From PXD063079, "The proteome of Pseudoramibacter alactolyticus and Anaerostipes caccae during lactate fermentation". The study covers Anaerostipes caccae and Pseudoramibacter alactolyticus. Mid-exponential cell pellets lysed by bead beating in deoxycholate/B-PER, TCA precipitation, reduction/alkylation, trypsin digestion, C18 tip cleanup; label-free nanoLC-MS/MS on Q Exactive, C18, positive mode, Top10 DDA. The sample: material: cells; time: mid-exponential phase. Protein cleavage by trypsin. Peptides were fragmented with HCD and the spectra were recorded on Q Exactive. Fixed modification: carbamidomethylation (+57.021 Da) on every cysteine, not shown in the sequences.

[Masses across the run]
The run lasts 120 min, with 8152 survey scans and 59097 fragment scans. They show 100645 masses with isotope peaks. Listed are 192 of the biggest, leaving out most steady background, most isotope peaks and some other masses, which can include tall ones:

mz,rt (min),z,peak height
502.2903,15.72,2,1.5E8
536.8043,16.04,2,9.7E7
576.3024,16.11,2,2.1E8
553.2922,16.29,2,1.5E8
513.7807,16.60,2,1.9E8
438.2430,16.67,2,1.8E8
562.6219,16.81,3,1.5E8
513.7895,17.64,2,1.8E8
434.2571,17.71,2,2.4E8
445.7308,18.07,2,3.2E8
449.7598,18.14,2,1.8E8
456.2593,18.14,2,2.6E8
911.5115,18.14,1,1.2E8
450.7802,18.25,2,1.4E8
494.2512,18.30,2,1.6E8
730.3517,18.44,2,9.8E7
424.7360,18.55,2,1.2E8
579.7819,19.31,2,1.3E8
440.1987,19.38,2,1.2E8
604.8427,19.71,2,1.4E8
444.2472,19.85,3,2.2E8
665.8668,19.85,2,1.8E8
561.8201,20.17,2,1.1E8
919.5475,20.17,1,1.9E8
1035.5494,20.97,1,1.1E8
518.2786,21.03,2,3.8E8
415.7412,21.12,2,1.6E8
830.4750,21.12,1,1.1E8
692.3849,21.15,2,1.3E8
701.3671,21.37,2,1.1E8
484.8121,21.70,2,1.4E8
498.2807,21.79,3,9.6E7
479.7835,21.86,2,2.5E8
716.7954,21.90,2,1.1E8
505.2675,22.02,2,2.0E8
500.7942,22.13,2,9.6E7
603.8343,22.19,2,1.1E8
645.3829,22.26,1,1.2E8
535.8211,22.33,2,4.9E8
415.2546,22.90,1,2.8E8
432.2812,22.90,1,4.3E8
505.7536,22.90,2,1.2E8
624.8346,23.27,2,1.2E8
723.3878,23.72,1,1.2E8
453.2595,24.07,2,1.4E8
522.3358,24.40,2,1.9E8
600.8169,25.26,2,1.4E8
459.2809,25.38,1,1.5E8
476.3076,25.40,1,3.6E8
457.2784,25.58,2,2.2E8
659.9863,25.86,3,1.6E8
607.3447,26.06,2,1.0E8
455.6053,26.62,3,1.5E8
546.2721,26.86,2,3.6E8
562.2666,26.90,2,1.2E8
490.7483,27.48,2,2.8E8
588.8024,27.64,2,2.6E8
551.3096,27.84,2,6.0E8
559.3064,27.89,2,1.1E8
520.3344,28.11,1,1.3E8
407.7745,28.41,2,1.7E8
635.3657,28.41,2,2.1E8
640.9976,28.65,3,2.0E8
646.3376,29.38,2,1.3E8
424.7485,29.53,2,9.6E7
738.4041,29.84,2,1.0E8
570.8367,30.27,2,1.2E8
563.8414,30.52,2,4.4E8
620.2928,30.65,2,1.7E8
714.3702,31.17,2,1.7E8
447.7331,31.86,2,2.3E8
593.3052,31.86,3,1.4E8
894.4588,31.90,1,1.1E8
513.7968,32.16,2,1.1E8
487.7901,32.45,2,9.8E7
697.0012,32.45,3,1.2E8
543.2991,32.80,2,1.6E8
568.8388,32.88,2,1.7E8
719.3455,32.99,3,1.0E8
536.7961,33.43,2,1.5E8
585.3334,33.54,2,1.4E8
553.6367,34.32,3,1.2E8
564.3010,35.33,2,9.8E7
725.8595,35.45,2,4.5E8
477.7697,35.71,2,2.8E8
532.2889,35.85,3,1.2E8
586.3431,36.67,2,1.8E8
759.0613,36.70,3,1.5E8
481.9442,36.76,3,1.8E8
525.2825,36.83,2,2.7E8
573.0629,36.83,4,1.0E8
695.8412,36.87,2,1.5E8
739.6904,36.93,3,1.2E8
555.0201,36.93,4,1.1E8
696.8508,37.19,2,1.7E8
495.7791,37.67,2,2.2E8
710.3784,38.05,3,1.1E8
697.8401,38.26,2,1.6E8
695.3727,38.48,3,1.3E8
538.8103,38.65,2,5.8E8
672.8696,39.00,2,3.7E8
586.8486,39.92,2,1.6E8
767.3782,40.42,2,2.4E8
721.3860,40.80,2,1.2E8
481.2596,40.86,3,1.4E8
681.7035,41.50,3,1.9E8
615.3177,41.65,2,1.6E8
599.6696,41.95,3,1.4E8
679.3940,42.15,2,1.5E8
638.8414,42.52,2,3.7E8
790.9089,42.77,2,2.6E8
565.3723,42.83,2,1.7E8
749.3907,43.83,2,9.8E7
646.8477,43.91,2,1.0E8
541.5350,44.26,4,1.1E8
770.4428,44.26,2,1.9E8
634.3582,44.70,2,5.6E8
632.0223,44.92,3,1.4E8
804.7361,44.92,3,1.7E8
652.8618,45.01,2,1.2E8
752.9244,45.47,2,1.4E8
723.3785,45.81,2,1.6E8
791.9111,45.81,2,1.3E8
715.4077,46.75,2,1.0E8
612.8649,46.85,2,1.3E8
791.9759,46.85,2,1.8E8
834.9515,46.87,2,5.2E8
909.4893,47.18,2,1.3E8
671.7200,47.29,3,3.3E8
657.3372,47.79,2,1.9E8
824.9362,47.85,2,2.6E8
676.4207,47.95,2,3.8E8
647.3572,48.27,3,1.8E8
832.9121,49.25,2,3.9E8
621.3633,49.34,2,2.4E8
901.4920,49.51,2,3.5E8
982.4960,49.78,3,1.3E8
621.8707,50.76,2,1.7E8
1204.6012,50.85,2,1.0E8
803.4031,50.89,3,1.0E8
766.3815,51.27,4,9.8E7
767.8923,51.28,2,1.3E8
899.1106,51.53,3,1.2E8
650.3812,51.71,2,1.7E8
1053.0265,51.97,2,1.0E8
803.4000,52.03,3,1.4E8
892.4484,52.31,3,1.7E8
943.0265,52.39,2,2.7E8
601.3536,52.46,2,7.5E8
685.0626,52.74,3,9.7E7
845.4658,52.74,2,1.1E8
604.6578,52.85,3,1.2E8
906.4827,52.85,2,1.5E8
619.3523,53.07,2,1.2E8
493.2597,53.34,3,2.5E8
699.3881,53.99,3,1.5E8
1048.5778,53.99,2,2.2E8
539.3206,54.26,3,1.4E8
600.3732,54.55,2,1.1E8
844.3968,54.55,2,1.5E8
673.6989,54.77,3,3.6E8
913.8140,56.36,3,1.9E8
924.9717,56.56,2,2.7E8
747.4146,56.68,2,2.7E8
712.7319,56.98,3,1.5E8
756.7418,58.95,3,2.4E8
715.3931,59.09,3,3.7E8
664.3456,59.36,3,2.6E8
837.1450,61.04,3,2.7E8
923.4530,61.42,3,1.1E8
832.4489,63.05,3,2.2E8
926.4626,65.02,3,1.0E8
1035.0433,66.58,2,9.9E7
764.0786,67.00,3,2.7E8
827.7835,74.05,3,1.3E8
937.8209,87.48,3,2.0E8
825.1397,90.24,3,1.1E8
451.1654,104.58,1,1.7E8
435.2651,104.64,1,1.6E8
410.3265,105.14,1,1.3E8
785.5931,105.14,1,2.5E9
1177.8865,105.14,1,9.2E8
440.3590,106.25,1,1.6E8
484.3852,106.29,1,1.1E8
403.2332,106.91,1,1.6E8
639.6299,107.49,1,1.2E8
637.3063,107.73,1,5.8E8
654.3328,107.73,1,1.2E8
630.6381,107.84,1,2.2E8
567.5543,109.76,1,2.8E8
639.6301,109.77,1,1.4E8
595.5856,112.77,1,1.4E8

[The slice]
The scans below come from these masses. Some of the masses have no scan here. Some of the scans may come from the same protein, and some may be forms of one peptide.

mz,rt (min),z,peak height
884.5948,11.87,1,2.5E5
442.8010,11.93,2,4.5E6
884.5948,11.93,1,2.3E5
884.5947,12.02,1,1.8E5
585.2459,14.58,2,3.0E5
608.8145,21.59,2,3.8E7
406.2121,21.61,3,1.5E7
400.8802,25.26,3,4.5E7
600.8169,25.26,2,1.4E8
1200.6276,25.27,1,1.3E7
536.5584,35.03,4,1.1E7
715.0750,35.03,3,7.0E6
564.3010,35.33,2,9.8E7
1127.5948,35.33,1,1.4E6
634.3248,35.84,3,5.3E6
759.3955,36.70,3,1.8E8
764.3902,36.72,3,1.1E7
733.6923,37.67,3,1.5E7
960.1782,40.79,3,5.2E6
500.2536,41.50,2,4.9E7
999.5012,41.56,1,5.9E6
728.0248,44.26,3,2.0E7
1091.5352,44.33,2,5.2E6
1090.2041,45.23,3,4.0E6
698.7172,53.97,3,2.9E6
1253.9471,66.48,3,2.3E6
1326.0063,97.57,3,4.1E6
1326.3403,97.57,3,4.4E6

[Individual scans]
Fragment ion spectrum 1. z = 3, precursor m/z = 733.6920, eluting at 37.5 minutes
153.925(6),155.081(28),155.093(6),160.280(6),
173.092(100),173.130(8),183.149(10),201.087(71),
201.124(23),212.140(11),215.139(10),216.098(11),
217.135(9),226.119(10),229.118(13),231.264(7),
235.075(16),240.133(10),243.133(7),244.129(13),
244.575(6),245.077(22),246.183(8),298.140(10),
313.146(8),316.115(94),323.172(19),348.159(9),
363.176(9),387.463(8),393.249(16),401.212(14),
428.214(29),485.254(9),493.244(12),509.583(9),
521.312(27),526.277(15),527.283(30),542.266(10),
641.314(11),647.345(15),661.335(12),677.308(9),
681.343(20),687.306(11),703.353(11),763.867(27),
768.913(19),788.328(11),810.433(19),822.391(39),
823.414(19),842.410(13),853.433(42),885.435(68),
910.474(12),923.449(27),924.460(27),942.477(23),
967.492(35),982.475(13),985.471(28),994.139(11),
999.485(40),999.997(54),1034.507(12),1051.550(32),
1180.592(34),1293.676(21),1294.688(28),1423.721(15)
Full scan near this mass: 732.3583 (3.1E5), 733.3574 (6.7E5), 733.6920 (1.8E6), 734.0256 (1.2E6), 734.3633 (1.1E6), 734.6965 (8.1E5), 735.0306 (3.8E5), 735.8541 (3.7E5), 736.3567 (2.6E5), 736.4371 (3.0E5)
Fragment assignments: 246.18 y2 +VK; 393.25 y3 +F; 521.31 y5 +GA; 822.39 y8 +GED; 923.45 y9 +T; 1051.55 y10 +K; 526.28 y10++; 1180.59 y11 +E; 1293.68 y12 +L; 647.35 y12++; 885.44 y16++; 999.49 y18++ +DL; 201.09 b2 +AE; 316.12 b3 +D; 1034.51 y10-NH3; 703.35 y13-NH3++; 967.49 y18-CH4SO++; 173.09 a2; 173.13 internal LS-CO; 201.12 internal LS; 215.14 internal LE-CO; 229.12 internal DL; 235.08 internal SM[Oxidation]; 243.13 internal LE; 245.08 internal ED; 348.16 internal LSM[Oxidation]; 924.46 y9 iso1; 1294.69 y12 iso1
Plausible peptides: {"AEDLSM[Oxidation]LELEKTGEDGAFVK selected as M+1": "99%"}

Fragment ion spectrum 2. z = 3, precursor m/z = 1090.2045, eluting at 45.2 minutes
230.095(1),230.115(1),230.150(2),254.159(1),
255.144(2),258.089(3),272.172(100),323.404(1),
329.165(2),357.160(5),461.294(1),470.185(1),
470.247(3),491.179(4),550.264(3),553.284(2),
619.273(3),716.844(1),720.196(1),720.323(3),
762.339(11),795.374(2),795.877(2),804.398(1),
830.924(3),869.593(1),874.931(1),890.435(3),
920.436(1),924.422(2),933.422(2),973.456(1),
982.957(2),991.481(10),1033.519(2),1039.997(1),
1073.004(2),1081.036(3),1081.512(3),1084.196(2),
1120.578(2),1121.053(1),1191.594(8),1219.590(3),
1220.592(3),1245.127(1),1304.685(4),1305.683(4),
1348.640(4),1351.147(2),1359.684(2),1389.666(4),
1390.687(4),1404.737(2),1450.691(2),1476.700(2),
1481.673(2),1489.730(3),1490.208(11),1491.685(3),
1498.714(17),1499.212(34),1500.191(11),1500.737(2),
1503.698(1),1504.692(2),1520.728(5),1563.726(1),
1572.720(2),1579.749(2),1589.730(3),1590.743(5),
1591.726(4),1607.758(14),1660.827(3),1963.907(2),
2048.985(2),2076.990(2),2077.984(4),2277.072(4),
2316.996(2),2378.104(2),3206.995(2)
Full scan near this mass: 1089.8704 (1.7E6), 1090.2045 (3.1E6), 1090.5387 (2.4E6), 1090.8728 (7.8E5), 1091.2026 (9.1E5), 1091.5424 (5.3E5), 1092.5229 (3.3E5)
Fragment assignments: 272.17 y2 +PR; 550.26 y4 +YD; 762.34 y6 +PD; 890.44 y7 +K; 991.48 y8 +T; 1191.59 y10 +TV; 1304.69 y11 +L; 1660.83 y14 +PCV; 830.92 y14++; 2048.99 y18; 1390.69 y24++; 1219.59 b10; 1348.64 b11 +E; 1520.73 b13 +TA; 1607.76 b14 +S; 1963.91 b17 +PCV; 2076.99 b18 +L; 2277.07 b20 +TV; 1359.68 b24++; 1498.71 b26++ +YD; 254.16 y2-H2O; 255.14 y2-NH3; 973.46 y8-H2O; 470.19 b4-H2O; 716.84 b12-NH3++; 1503.70 b13-NH3; 1589.73 b14-H2O; 1590.74 b14-NH3; 795.37 b14-H2O++; 795.88 b14-NH3++; 924.42 b16-NH3++; 1245.13 b22-NH3++; 1351.15 b24-NH3++; 1489.73 b26-H2O++; 1490.21 b26-NH3++; 230.12 a2; 1084.20 precursor-NH3+++; 230.10 internal PC-CO; 230.15 internal TK; 258.09 internal PC; 357.16 internal PCV; 470.25 internal PCVL; 491.18 internal PDYD; 1220.59 b10 iso1; 1305.68 y11 iso1; 1499.21 b26++ iso1; 1504.69 b13-NH3 iso1; 2077.98 b18 iso1
Plausible peptides: {"QETEEGYRLIETASPCVLTVTKPDYDPR selected as M+1": "90%"}

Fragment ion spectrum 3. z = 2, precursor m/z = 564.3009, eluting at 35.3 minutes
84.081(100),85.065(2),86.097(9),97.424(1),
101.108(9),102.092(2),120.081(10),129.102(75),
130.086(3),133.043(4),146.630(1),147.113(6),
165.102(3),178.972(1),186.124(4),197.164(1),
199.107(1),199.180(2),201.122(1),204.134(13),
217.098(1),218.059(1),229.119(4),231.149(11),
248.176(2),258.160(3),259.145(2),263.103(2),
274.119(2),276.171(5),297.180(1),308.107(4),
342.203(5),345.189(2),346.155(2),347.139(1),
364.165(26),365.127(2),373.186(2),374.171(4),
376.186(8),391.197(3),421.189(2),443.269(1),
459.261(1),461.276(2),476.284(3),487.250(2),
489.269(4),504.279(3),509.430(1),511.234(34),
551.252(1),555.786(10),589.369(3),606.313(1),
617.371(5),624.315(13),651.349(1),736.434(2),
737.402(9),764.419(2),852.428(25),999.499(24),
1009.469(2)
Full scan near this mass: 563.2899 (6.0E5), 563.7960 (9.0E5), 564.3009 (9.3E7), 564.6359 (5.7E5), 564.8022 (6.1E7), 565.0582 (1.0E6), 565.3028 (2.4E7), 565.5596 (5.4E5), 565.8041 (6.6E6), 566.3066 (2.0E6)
Fragment assignments: 147.11 y1 +K; 204.13 y2 +G; 364.17 y3 +C; 511.23 y4 +F; 624.32 y5 +I; 737.40 y6 +L; 852.43 y7 +D; 999.50 y8 +F; 276.17 b2 +KF; 391.20 b3 +D; 504.28 b4 +L; 617.37 b5 +I; 129.10 y1-H2O; 130.09 y1-NH3; 186.12 y2-H2O; 346.16 y3-H2O; 347.14 y3-NH3; 258.16 b2-H2O; 259.15 b2-NH3; 373.19 b3-H2O; 374.17 b3-NH3; 487.25 b4-NH3; 101.11 a1; 248.18 a2; 476.28 a4; 589.37 a5; 555.79 precursor-NH3++; 201.12 internal DL-CO; 218.06 internal CG; 229.12 internal DL; 263.10 internal FD; 308.11 internal FC; 342.20 internal DLI; 365.13 internal FCG; 376.19 internal FDL; 421.19 internal IFC; 489.27 internal FDLI; 84.08 immonium K-NH3; 86.10 immonium L/I; 120.08 immonium F; 133.04 immonium C(cam)
Plausible peptides: {"KFDLIFCGK": "99%"}

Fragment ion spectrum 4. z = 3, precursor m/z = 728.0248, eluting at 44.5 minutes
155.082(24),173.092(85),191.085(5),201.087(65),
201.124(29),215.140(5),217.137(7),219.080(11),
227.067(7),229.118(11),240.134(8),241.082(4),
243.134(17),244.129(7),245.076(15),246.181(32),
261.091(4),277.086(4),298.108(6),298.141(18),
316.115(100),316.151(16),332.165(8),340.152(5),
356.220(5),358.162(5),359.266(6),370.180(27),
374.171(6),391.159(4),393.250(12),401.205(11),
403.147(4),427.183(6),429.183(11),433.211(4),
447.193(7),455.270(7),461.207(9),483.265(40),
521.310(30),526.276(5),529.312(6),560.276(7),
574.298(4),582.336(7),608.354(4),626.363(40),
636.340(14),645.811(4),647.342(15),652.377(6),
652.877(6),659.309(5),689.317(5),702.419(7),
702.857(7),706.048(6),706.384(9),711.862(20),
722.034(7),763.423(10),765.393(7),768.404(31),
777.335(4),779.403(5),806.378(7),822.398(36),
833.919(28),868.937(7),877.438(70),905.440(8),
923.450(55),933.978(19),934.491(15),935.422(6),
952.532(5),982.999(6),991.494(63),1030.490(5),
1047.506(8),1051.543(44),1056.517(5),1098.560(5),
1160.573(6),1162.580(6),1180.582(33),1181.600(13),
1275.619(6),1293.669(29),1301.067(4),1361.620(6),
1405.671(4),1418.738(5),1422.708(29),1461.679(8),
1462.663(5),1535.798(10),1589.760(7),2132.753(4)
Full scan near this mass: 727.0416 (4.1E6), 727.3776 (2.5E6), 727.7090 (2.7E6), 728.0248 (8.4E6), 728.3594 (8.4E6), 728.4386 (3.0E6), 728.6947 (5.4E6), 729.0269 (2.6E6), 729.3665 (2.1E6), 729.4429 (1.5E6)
Fragment assignments: 246.18 y2 +VK; 393.25 y3 +F; 521.31 y5 +GA; 636.34 y6 +D; 822.40 y8 +GE; 923.45 y9 +T; 1051.54 y10 +K; 526.28 y10++; 1180.58 y11 +E; 1293.67 y12 +L; 647.34 y12++; 1422.71 y13 +E; 711.86 y13++; 1535.80 y14 +L; 768.40 y14++; 833.92 y15++ +M; 877.44 y16++ +S; 933.98 y17++ +L; 991.49 y18++ +D; 201.09 b2 +AE; 316.12 b3 +D; 905.44 y9-H2O; 1162.58 y11-H2O; 702.86 y13-H2O++; 1047.51 y19-NH3++; 298.11 b3-H2O; 173.09 a2; 191.09 internal SM-CO; 201.12 internal LS; 215.14 internal LE-CO; 219.08 internal SM; 227.07 internal ED-H2O; 229.12 internal DL; 243.13 internal LE; 245.08 internal ED; 298.14 internal DLS-H2O; 316.15 internal DLS; 332.17 internal LSM; 340.15 internal EDL-H2O; 356.22 internal LEL; 358.16 internal EDL; 391.16 internal DGAF; 403.15 internal TGED; 447.19 internal DLSM; 461.21 internal SMLE
Plausible peptides: {"AEDLSMLELEKTGEDGAFVK": "99%"}

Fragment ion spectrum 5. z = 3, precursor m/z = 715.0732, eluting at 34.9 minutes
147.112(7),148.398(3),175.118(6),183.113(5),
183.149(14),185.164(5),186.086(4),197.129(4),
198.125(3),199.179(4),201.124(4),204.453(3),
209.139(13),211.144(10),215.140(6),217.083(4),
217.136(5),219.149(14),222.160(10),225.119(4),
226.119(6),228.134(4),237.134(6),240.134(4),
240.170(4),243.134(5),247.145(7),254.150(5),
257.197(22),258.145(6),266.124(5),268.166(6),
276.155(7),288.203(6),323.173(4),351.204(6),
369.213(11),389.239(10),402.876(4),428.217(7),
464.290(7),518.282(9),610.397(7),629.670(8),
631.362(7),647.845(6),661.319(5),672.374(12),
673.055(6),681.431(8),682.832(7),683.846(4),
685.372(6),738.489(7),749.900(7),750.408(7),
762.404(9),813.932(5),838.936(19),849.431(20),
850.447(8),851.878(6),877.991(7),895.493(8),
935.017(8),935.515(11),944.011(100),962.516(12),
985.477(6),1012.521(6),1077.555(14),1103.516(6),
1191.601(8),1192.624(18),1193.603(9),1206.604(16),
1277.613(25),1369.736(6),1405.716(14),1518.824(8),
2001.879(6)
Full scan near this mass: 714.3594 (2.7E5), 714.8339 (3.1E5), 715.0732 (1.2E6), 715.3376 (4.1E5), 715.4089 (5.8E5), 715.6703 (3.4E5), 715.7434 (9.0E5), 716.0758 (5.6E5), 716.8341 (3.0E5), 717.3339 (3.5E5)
Fragment assignments: 147.11 y1 +K; 276.16 y2 +E; 389.24 y3 +L; 518.28 y4 +E; 631.36 y5 +L; 762.40 y6 +M; 849.43 y7 +S; 962.52 y8 +L; 1077.56 y9 +D; 1206.60 y10 +E; 1277.61 y11 +A; 1405.72 y12 +K; 1518.82 y13 +I; 838.94 y15++ +GT; 895.49 y16++ +I; 944.01 y17++ +P; 672.37 y18+++ +K; 257.20 b2 +KK; 738.49 b7; 877.99 b16++; 258.15 y2-H2O; 935.02 y17-H2O++; 935.52 y17-NH3++; 240.17 b2-NH3; 183.11 internal LS-H2O; 183.15 internal PI-CO; 197.13 internal TI-H2O; 201.12 internal LS; 211.14 internal PI; 215.14 internal TI; 243.13 internal LE; 268.17 internal PIG; 369.21 internal PIGT
Plausible peptides: {"KKPIGTIKAEDLSMLELEK": "99%"}

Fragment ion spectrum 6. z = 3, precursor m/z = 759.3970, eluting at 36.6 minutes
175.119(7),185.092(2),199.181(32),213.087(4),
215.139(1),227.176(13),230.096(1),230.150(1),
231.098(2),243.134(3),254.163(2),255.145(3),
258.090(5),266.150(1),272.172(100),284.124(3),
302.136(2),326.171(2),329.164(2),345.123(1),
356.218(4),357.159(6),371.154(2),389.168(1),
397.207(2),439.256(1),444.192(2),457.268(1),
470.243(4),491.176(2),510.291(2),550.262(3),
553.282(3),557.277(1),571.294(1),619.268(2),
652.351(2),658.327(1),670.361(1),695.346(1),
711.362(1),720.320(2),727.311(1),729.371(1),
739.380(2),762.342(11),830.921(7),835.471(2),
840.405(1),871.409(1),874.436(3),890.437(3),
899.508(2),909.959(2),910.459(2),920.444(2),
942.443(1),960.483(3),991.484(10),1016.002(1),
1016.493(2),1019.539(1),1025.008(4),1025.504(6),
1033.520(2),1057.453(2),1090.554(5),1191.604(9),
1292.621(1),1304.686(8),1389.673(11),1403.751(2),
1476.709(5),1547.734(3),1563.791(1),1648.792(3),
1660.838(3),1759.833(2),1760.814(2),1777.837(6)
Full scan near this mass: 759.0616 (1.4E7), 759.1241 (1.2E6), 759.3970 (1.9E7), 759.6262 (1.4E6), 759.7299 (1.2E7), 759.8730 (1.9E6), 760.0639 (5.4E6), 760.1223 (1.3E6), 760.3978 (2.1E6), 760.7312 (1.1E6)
Fragment assignments: 175.12 y1 +R; 272.17 y2 +P; 550.26 y4 +YD; 762.34 y6 +PD; 890.44 y7 +K; 991.48 y8 +T; 1090.55 y9 +V; 1191.60 y10 +T; 1304.69 y11 +L; 1403.75 y12 +V; 1563.79 y13 +C; 1660.84 y14 +P; 830.92 y14++; 874.44 y15++ +S; 909.96 y16++ +A; 960.48 y17++ +T; 1025.01 y18++ +E; 227.18 b2 +LI; 356.22 b3 +E; 457.27 b4 +T; 254.16 y2-H2O; 255.15 y2-NH3; 1016.00 y18-H2O++; 1016.49 y18-NH3++; 439.26 b4-H2O; 510.29 b5-H2O; 199.18 a2; 185.09 internal SP; 213.09 internal PD; 215.14 internal LT; 230.10 internal PC-CO; 230.15 internal TK; 231.10 internal ET; 243.13 internal IE; 258.09 internal PC; 284.12 internal ETA-H2O; 302.14 internal ETA; 345.12 internal SPC; 357.16 internal PCV; 389.17 internal ETAS; 444.19 internal SPCV; 470.24 internal PCVL; 491.18 internal PDYD; 571.29 internal PCVLT; 670.36 internal PCVLTV; 910.46 y16++ iso1; 1025.50 y18++ iso1
Plausible peptides: {"LIETASPCVLTVTKPDYDPR selected as M+1": "99%"}

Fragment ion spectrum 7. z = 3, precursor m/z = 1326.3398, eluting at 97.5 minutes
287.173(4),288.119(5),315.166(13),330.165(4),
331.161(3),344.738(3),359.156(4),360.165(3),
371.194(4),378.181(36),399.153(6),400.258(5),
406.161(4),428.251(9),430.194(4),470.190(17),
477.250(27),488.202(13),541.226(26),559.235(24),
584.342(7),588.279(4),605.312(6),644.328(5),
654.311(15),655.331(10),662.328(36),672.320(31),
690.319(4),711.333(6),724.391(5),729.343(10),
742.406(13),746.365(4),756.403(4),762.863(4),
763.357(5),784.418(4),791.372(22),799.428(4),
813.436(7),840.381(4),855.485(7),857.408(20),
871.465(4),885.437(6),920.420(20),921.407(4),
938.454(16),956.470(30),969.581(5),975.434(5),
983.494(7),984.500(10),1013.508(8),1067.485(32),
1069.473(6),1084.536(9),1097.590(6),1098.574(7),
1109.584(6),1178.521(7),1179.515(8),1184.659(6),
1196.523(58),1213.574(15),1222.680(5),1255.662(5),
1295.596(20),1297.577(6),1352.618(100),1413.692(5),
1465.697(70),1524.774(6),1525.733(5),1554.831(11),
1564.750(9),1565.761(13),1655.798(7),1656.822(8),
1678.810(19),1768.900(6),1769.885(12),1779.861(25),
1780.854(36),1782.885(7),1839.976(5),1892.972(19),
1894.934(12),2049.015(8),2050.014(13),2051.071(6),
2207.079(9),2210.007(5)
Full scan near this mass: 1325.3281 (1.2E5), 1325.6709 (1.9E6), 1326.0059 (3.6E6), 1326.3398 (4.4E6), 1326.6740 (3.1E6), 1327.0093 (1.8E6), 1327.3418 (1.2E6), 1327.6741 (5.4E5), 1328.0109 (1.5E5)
Fragment assignments: 378.18 y3 +CAK; 477.25 y4 +V; 605.31 y5 +Q; 662.33 y6 +G; 791.37 y7 +E; 920.42 y8 +E; 1067.49 y9 +F; 1196.52 y10 +E; 1295.60 y11 +V; 1352.62 y12 +G; 1465.70 y13 +I; 1564.75 y14 +V; 1678.81 y15 +N; 1779.86 y16 +T; 1892.97 y17 +I; 2049.02 y19 +GV; 2207.08 y21 +GT; 488.20 b5; 559.24 b6 +A; 672.32 b7 +L; 729.34 b8 +G; 857.41 b9 +Q; 956.47 b10 +V; 1013.51 b11 +G; 1084.54 b12 +A; 1213.57 b13 +E; 1413.69 b15 +LS; 1655.80 b17 +EL; 1768.90 b18 +L; 588.28 y5-NH3; 1178.52 y10-H2O; 1179.52 y10-NH3; 399.15 b4-H2O; 470.19 b5-H2O; 541.23 b6-H2O; 654.31 b7-H2O; 711.33 b8-H2O; 840.38 b9-NH3; 938.45 b10-H2O; 644.33 a7; 288.12 internal ATD; 315.17 internal TNV; 330.17 internal ELS; 359.16 internal ATDA; 371.19 internal DAAL; 406.16 internal EFE; 428.25 internal VITN; 1565.76 y14 iso1; 1780.85 y16 iso1; 2050.01 y19 iso1
Plausible peptides: {"EATDAALGQVGAELSELLGTGVITNVIGVEFEEGQVCAK selected as M+2": "99%"}

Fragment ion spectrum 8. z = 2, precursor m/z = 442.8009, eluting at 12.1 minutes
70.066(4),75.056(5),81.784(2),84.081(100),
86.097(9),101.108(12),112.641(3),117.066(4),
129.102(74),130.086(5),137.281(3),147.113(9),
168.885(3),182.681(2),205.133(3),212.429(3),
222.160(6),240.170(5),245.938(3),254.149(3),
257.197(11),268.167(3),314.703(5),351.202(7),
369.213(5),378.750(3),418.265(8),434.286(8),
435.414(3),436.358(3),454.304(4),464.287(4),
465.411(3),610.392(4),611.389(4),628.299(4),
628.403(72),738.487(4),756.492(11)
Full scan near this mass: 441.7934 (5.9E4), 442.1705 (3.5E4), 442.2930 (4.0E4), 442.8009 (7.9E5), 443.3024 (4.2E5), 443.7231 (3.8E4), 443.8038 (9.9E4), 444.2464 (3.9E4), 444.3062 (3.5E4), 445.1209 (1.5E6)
Against scan 5, the neutral mass is about 1258.61 Da lighter. Shared peaks include that scan's b2, b7 and y1. Moved by the same mass, divided by the ion's charge: scan 5's y17++ to 314.70 (y6++ here).
Fragment assignments: 147.11 y1 +K; 418.27 y4 +GTI; 628.40 y6 +PI; 314.70 y6++; 756.49 y7 +K; 378.75 y7++; 257.20 b2 +KK; 738.49 b7; 129.10 y1-H2O; 130.09 y1-NH3; 610.39 y6-H2O; 240.17 b2-NH3; 101.11 a1; 434.29 precursor-NH3++; 268.17 internal PIG; 369.21 internal PIGT; 70.07 immonium P; 84.08 immonium K-NH3; 86.10 immonium L/I
Plausible peptides: {"KKPIGTIK": "98%"}

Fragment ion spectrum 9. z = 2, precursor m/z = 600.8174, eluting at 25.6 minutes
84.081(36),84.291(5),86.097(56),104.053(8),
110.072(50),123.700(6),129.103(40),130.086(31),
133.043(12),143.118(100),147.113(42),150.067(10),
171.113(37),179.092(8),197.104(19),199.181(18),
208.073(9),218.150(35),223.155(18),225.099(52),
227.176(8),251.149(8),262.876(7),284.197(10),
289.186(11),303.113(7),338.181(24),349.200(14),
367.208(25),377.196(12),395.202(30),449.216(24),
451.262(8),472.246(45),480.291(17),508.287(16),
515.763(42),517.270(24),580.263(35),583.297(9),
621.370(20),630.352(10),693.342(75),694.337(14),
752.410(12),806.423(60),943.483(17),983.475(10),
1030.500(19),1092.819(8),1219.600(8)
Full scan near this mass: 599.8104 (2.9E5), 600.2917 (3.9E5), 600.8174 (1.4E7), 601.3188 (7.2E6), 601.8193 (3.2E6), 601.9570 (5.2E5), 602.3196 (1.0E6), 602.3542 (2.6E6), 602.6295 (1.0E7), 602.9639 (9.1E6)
Fragment assignments: 147.11 y1 +K; 218.15 y2 +A; 289.19 y3 +A; 449.22 y4 +C; 580.26 y5 +M; 693.34 y6 +L; 806.42 y7 +I; 943.48 y8 +H; 472.25 y8++; 515.76 y9++ +S; 171.11 b2 +GI; 395.20 b4 +SH; 508.29 b5 +I; 621.37 b6 +L; 752.41 b7 +M; 983.48 b9 +CA; 129.10 y1-H2O; 130.09 y1-NH3; 377.20 b4-H2O; 143.12 a2; 367.21 a4; 480.29 a5; 197.10 internal SH-CO; 199.18 internal IL-CO; 223.16 internal HI-CO; 225.10 internal SH; 227.18 internal IL; 251.15 internal HI; 303.11 internal CAA; 338.18 internal ISH; 451.26 internal ISHI; 84.08 immonium K-NH3; 86.10 immonium L/I; 104.05 immonium M; 110.07 immonium H; 133.04 immonium C(cam)
Plausible peptides: {"GISHILMCAAK": "99%"}

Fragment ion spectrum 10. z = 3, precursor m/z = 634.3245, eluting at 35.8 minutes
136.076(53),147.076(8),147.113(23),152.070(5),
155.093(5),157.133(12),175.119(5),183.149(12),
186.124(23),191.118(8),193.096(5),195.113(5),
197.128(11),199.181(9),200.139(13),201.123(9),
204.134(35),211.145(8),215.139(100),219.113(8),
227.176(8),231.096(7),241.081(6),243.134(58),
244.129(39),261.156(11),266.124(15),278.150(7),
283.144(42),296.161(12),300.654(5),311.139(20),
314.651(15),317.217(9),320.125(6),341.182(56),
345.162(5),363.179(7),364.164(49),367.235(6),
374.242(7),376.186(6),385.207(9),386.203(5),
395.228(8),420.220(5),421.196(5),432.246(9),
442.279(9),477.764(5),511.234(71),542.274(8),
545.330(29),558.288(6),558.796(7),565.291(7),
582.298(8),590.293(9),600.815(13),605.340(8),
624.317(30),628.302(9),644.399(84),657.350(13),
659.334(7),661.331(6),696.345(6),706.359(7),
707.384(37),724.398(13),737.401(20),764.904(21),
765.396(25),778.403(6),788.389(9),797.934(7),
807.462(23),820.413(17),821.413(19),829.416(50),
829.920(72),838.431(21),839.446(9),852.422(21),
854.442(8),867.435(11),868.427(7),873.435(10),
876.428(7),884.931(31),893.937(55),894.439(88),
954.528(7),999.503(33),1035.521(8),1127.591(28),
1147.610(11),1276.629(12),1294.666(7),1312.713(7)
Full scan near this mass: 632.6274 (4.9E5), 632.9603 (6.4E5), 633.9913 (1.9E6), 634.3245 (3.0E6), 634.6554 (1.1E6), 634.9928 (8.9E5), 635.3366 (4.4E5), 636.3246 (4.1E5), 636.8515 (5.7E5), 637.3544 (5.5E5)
Fragment assignments: 147.11 y1 +K; 204.13 y2 +G; 364.16 y3 +C; 511.23 y4 +F; 624.32 y5 +I; 737.40 y6 +L; 852.42 y7 +D; 999.50 y8 +F; 1127.59 y9 +K; 1312.71 y11 +GK; 707.38 y12++ +T; 829.42 y14++ +ED; 893.94 y15++ +E; 243.13 b2 +IE; 186.12 y2-H2O; 820.41 y14-H2O++; 884.93 y15-H2O++; 868.43 b15-H2O++; 215.14 a2; 374.24 internal LIF; 376.19 internal FDL; 829.92 y14++ iso1; 894.44 y15++ iso1
Plausible peptides: {"IEEDTGKKFDLIFCGK selected as M+1": "99%"}

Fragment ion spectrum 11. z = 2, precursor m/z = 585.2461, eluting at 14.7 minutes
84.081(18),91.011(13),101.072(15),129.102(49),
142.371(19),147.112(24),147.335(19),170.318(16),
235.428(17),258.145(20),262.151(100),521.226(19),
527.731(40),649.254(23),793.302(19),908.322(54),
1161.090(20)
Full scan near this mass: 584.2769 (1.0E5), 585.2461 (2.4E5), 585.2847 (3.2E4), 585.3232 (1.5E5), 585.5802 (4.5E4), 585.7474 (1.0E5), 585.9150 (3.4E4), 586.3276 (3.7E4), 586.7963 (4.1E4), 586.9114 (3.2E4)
Fragment assignments: 262.15 y2 +SR; 521.23 y5 +GSD; 527.73 y9++; 649.25 b5; 793.30 b7 +GS; 908.32 b8 +D
Plausible peptides: {"DDRFDGSDSR": "90%"}

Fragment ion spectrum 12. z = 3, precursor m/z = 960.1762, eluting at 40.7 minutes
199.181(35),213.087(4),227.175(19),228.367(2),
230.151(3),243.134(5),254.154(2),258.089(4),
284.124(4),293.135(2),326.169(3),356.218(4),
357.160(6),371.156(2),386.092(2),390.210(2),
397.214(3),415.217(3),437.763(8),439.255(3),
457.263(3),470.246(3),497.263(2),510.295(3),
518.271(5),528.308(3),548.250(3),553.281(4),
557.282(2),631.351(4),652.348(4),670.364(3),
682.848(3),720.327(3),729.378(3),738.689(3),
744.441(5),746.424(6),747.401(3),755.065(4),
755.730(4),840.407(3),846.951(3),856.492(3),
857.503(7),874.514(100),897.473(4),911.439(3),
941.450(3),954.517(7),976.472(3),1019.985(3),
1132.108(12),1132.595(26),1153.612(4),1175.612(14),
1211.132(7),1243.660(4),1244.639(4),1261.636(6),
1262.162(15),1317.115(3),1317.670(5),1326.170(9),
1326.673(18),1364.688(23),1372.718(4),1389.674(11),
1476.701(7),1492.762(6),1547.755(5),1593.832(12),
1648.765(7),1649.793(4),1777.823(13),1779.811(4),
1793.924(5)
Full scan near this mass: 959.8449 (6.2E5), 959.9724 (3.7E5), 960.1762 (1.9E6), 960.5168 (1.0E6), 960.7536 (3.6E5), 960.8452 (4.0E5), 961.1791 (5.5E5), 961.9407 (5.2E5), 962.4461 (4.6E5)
Fragment assignments: 874.51 y7; 437.76 y7++; 1364.69 y11; 682.85 y11++; 1492.76 y12 +K; 1593.83 y13 +T; 846.95 y14++ +V; 1793.92 y15 +T; 897.47 y15++; 1132.11 y19++; 1175.61 y20++ +S; 1211.13 y21++ +A; 1261.64 y22++ +T; 1326.17 y23++ +E; 227.18 b2 +LI; 356.22 b3 +E; 457.26 b4 +T; 528.31 b5 +A; 856.49 y7-H2O; 857.50 y7-NH3; 1317.67 y23-NH3++; 439.26 b4-H2O; 510.30 b5-H2O; 199.18 a2; 213.09 internal PD; 230.15 internal TK; 243.13 internal IE; 258.09 internal PC; 357.16 internal PCV; 415.22 internal IETA; 470.25 internal PCVL; 518.27 internal RYPT; 670.36 internal PCVLTV; 1326.67 y23++ iso1
Plausible peptides: {"LIETASPCVLTVTKPDYDPRYPTIK selected as M+1": "90%"}

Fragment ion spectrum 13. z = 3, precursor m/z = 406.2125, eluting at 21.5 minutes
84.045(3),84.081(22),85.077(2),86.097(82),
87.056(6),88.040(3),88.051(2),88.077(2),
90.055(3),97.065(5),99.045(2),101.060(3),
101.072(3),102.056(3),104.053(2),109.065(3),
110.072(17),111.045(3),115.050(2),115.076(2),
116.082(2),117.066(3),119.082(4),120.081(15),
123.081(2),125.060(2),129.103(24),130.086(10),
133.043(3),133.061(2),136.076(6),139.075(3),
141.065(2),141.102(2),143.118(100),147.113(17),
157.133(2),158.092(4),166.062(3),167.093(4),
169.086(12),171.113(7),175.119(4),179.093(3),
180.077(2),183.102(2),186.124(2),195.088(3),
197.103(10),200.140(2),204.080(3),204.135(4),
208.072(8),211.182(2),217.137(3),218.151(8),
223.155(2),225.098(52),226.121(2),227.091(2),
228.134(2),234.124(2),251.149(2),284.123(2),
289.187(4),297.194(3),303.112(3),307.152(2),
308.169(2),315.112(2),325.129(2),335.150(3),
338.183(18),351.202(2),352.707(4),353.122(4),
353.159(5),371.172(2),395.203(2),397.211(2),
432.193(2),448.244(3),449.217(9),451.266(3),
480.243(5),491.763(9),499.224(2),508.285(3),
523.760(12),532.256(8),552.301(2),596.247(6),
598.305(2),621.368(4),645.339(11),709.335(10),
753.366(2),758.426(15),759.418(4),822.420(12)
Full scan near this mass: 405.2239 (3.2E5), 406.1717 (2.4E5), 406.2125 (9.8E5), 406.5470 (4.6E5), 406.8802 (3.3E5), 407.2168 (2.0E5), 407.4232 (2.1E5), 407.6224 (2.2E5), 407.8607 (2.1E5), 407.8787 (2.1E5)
Against scan 9, the neutral mass is about 16.00 Da heavier. Recurring here: that scan's b2, b4, b5, b6, y1, y2, y3 and y4. Shifted by that mass, divided by the ion's charge: that scan's y5 to 596.25, y6 to 709.34, y7 to 822.42, y8++ to 480.24, y9++ to 523.76.
Fragment assignments: 147.11 y1 +K; 218.15 y2 +A; 289.19 y3 +A; 449.22 y4 +C; 596.25 y5 +M[Oxidation]; 709.34 y6 +L; 822.42 y7 +I; 480.24 y8++ +H; 523.76 y9++ +S; 171.11 b2 +GI; 395.20 b4 +SH; 508.29 b5 +I; 621.37 b6 +L; 129.10 y1-H2O; 130.09 y1-NH3; 200.14 y2-H2O; 432.19 y4-NH3; 532.26 y5-CH4SO; 645.34 y6-CH4SO; 758.43 y7-CH4SO; 448.24 y8-CH4SO++; 491.76 y9-CH4SO++; 143.12 a2; 197.10 internal SH-CO; 223.16 internal HI-CO; 225.10 internal SH; 251.15 internal HI; 303.11 internal CAA; 338.18 internal ISH; 451.27 internal ISHI; 84.08 immonium K-NH3; 86.10 immonium L/I; 104.05 immonium M; 110.07 immonium H; 133.04 immonium C(cam)
Plausible peptides: {"GISHILM[Oxidation]CAAK": "99%"}

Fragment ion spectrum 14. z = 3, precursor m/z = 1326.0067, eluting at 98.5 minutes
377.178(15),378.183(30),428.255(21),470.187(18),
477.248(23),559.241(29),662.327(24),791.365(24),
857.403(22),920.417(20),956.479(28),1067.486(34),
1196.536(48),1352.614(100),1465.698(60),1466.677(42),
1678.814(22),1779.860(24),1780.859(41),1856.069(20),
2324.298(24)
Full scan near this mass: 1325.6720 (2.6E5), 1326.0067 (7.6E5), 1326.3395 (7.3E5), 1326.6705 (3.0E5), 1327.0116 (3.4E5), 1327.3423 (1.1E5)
Fragment assignments: 378.18 y3 +CAK; 477.25 y4 +V; 662.33 y6 +GQ; 791.37 y7 +E; 920.42 y8 +E; 1067.49 y9 +F; 1196.54 y10 +E; 1352.61 y12 +GV; 1465.70 y13 +I; 1678.81 y15 +NV; 1779.86 y16 +T; 559.24 b6; 857.40 b9 +LGQ; 956.48 b10 +V; 470.19 b5-H2O; 1780.86 y16 iso1
Plausible peptides: {"EATDAALGQVGAELSELLGTGVITNVIGVEFEEGQVCAK selected as M+1": "90%"}

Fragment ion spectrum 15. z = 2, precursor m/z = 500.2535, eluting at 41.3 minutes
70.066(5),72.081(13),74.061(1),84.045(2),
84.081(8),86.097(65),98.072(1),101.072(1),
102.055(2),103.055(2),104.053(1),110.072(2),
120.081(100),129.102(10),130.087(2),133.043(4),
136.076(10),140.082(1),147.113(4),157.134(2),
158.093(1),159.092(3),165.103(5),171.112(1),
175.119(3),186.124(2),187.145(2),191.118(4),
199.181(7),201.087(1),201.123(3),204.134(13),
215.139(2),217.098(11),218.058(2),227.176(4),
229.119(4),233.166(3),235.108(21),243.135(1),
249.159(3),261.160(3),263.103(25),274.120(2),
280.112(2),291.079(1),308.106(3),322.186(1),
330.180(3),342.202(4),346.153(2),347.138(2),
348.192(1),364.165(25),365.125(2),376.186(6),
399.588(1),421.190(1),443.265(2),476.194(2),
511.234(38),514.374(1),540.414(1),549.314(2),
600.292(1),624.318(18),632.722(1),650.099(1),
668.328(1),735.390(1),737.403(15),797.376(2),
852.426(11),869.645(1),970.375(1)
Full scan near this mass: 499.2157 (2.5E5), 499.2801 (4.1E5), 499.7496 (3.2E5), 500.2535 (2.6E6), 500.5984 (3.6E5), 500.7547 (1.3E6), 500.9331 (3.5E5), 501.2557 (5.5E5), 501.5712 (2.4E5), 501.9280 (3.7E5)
Against scan 3, the neutral mass is about 128.09 Da lighter. Recurring here: that scan's y1, y2, y3, y4, y5, y6 and y7. Moved by the same mass: that scan's b3 to 263.10 (b2 here), b4 to 376.19 (b3 here).
Fragment assignments: 147.11 y1 +K; 204.13 y2 +G; 364.17 y3 +C; 511.23 y4 +F; 624.32 y5 +I; 737.40 y6 +L; 852.43 y7 +D; 263.10 b2 +FD; 376.19 b3 +L; 129.10 y1-H2O; 130.09 y1-NH3; 186.12 y2-H2O; 346.15 y3-H2O; 347.14 y3-NH3; 235.11 a2; 348.19 a3; 199.18 internal LI-CO; 201.12 internal DL-CO; 218.06 internal CG; 227.18 internal LI; 229.12 internal DL; 233.17 internal IF-CO; 261.16 internal IF; 280.11 internal FC-CO; 308.11 internal FC; 342.20 internal DLI; 365.13 internal FCG; 421.19 internal IFC; 84.08 immonium K-NH3; 86.10 immonium L/I; 120.08 immonium F; 133.04 immonium C(cam)
Plausible peptides: {"FDLIFCGK": "99%"}

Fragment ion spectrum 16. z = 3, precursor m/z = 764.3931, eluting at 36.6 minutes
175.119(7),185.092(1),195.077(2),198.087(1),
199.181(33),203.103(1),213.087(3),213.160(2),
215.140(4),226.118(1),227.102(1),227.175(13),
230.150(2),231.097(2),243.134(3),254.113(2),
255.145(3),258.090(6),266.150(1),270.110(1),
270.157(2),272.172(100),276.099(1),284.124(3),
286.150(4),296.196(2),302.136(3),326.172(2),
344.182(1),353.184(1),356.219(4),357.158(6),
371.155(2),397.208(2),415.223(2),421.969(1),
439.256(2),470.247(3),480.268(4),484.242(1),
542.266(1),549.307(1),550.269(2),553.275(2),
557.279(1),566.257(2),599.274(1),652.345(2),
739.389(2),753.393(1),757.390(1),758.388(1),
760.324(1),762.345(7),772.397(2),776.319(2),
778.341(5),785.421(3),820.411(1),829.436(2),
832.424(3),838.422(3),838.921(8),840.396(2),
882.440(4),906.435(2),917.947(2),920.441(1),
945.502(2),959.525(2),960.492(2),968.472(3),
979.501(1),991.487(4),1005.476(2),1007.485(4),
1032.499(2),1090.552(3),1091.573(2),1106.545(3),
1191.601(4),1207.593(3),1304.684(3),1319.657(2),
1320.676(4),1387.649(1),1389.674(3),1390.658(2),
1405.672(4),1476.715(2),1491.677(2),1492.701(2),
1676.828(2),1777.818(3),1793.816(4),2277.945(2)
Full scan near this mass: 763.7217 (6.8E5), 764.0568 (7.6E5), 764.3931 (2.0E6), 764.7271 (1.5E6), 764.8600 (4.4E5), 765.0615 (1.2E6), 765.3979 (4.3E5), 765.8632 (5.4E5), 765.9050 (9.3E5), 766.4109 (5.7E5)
Fragment assignments: 175.12 y1 +R; 272.17 y2 +P; 550.27 y4 +YD; 778.34 y6 +P[Oxidation]D; 906.44 y7 +K; 1007.49 y8 +T; 1106.55 y9 +V; 1207.59 y10 +T; 1320.68 y11 +L; 1676.83 y14 +PCV; 838.92 y14++; 882.44 y15++ +S; 917.95 y16++ +A; 968.47 y17++ +T; 227.18 b2 +LI; 356.22 b3 +E; 255.15 y2-NH3; 760.32 y6-H2O; 439.26 b4-H2O; 199.18 a2; 758.39 precursor-H2O+++; 185.09 internal SP; 203.10 internal ET-CO; 213.09 internal DP; 213.16 internal VL; 215.14 internal LT; 230.15 internal TK; 231.10 internal ET; 243.13 internal IE; 258.09 internal PC; 284.12 internal ETA-H2O; 302.14 internal ETA; 326.17 internal IET-H2O; 344.18 internal IET; 357.16 internal PCV; 470.25 internal PCVL
Plausible peptides: {"LIETASPCVLTVTKP[Oxidation]DYDPR": "65%", "other": "35%"}

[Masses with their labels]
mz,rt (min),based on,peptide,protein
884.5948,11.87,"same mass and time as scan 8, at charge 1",KKPIGTIK,etfB
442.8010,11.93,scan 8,KKPIGTIK,etfB
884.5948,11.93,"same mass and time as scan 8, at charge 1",KKPIGTIK,etfB
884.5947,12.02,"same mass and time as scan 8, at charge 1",KKPIGTIK,etfB
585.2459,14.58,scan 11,DDRFDGSDSR,etfB
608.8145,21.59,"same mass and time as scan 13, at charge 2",GISHILM[Oxidation]CAAK,etfB
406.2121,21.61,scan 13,GISHILM[Oxidation]CAAK,etfB
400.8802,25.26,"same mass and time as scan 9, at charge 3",GISHILMCAAK,etfB
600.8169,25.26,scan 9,GISHILMCAAK,etfB
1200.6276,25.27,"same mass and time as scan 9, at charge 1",GISHILMCAAK,etfB
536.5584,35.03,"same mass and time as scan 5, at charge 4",KKPIGTIKAEDLSMLELEK,etfB
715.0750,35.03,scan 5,KKPIGTIKAEDLSMLELEK,etfB
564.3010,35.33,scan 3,KFDLIFCGK,etfB
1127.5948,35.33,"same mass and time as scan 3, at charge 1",KFDLIFCGK,etfB
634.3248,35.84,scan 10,IEEDTGKKFDLIFCGK selected as M+1,etfB
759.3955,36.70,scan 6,LIETASPCVLTVTKPDYDPR selected as M+1,etfB
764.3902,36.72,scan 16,LIETASPCVLTVTKP[Oxidation]DYDPR (uncertain),"etfB, if the peptide is right"
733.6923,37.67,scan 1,AEDLSM[Oxidation]LELEKTGEDGAFVK selected as M+1,etfB
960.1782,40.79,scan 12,LIETASPCVLTVTKPDYDPRYPTIK selected as M+1,etfB
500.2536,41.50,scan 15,FDLIFCGK,etfB
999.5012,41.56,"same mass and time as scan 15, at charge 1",FDLIFCGK,etfB
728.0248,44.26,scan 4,AEDLSMLELEKTGEDGAFVK,etfB
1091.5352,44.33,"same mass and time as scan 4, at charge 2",AEDLSMLELEKTGEDGAFVK,etfB
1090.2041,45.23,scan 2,QETEEGYRLIETASPCVLTVTKPDYDPR selected as M+1,etfB
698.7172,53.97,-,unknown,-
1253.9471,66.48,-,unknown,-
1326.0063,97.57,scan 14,EATDAALGQVGAELSELLGTGVITNVIGVEFEEGQVCAK selected as M+1,etfB
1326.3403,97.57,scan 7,EATDAALGQVGAELSELLGTGVITNVIGVEFEEGQVCAK selected as M+2,etfB

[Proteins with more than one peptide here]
- Scans 1, 2, 3, 4, 5, 6, 7, 8, 9, 10, 11, 12, 13, 14 and 15: 12 peptides of Electron transfer flavoprotein small subunit (etfB, B0MCQ5, Anaerostipes caccae). These scans cover residues 86-106, 108-195 and 202-229 of its 267 residues. Scan 16 may belong here too.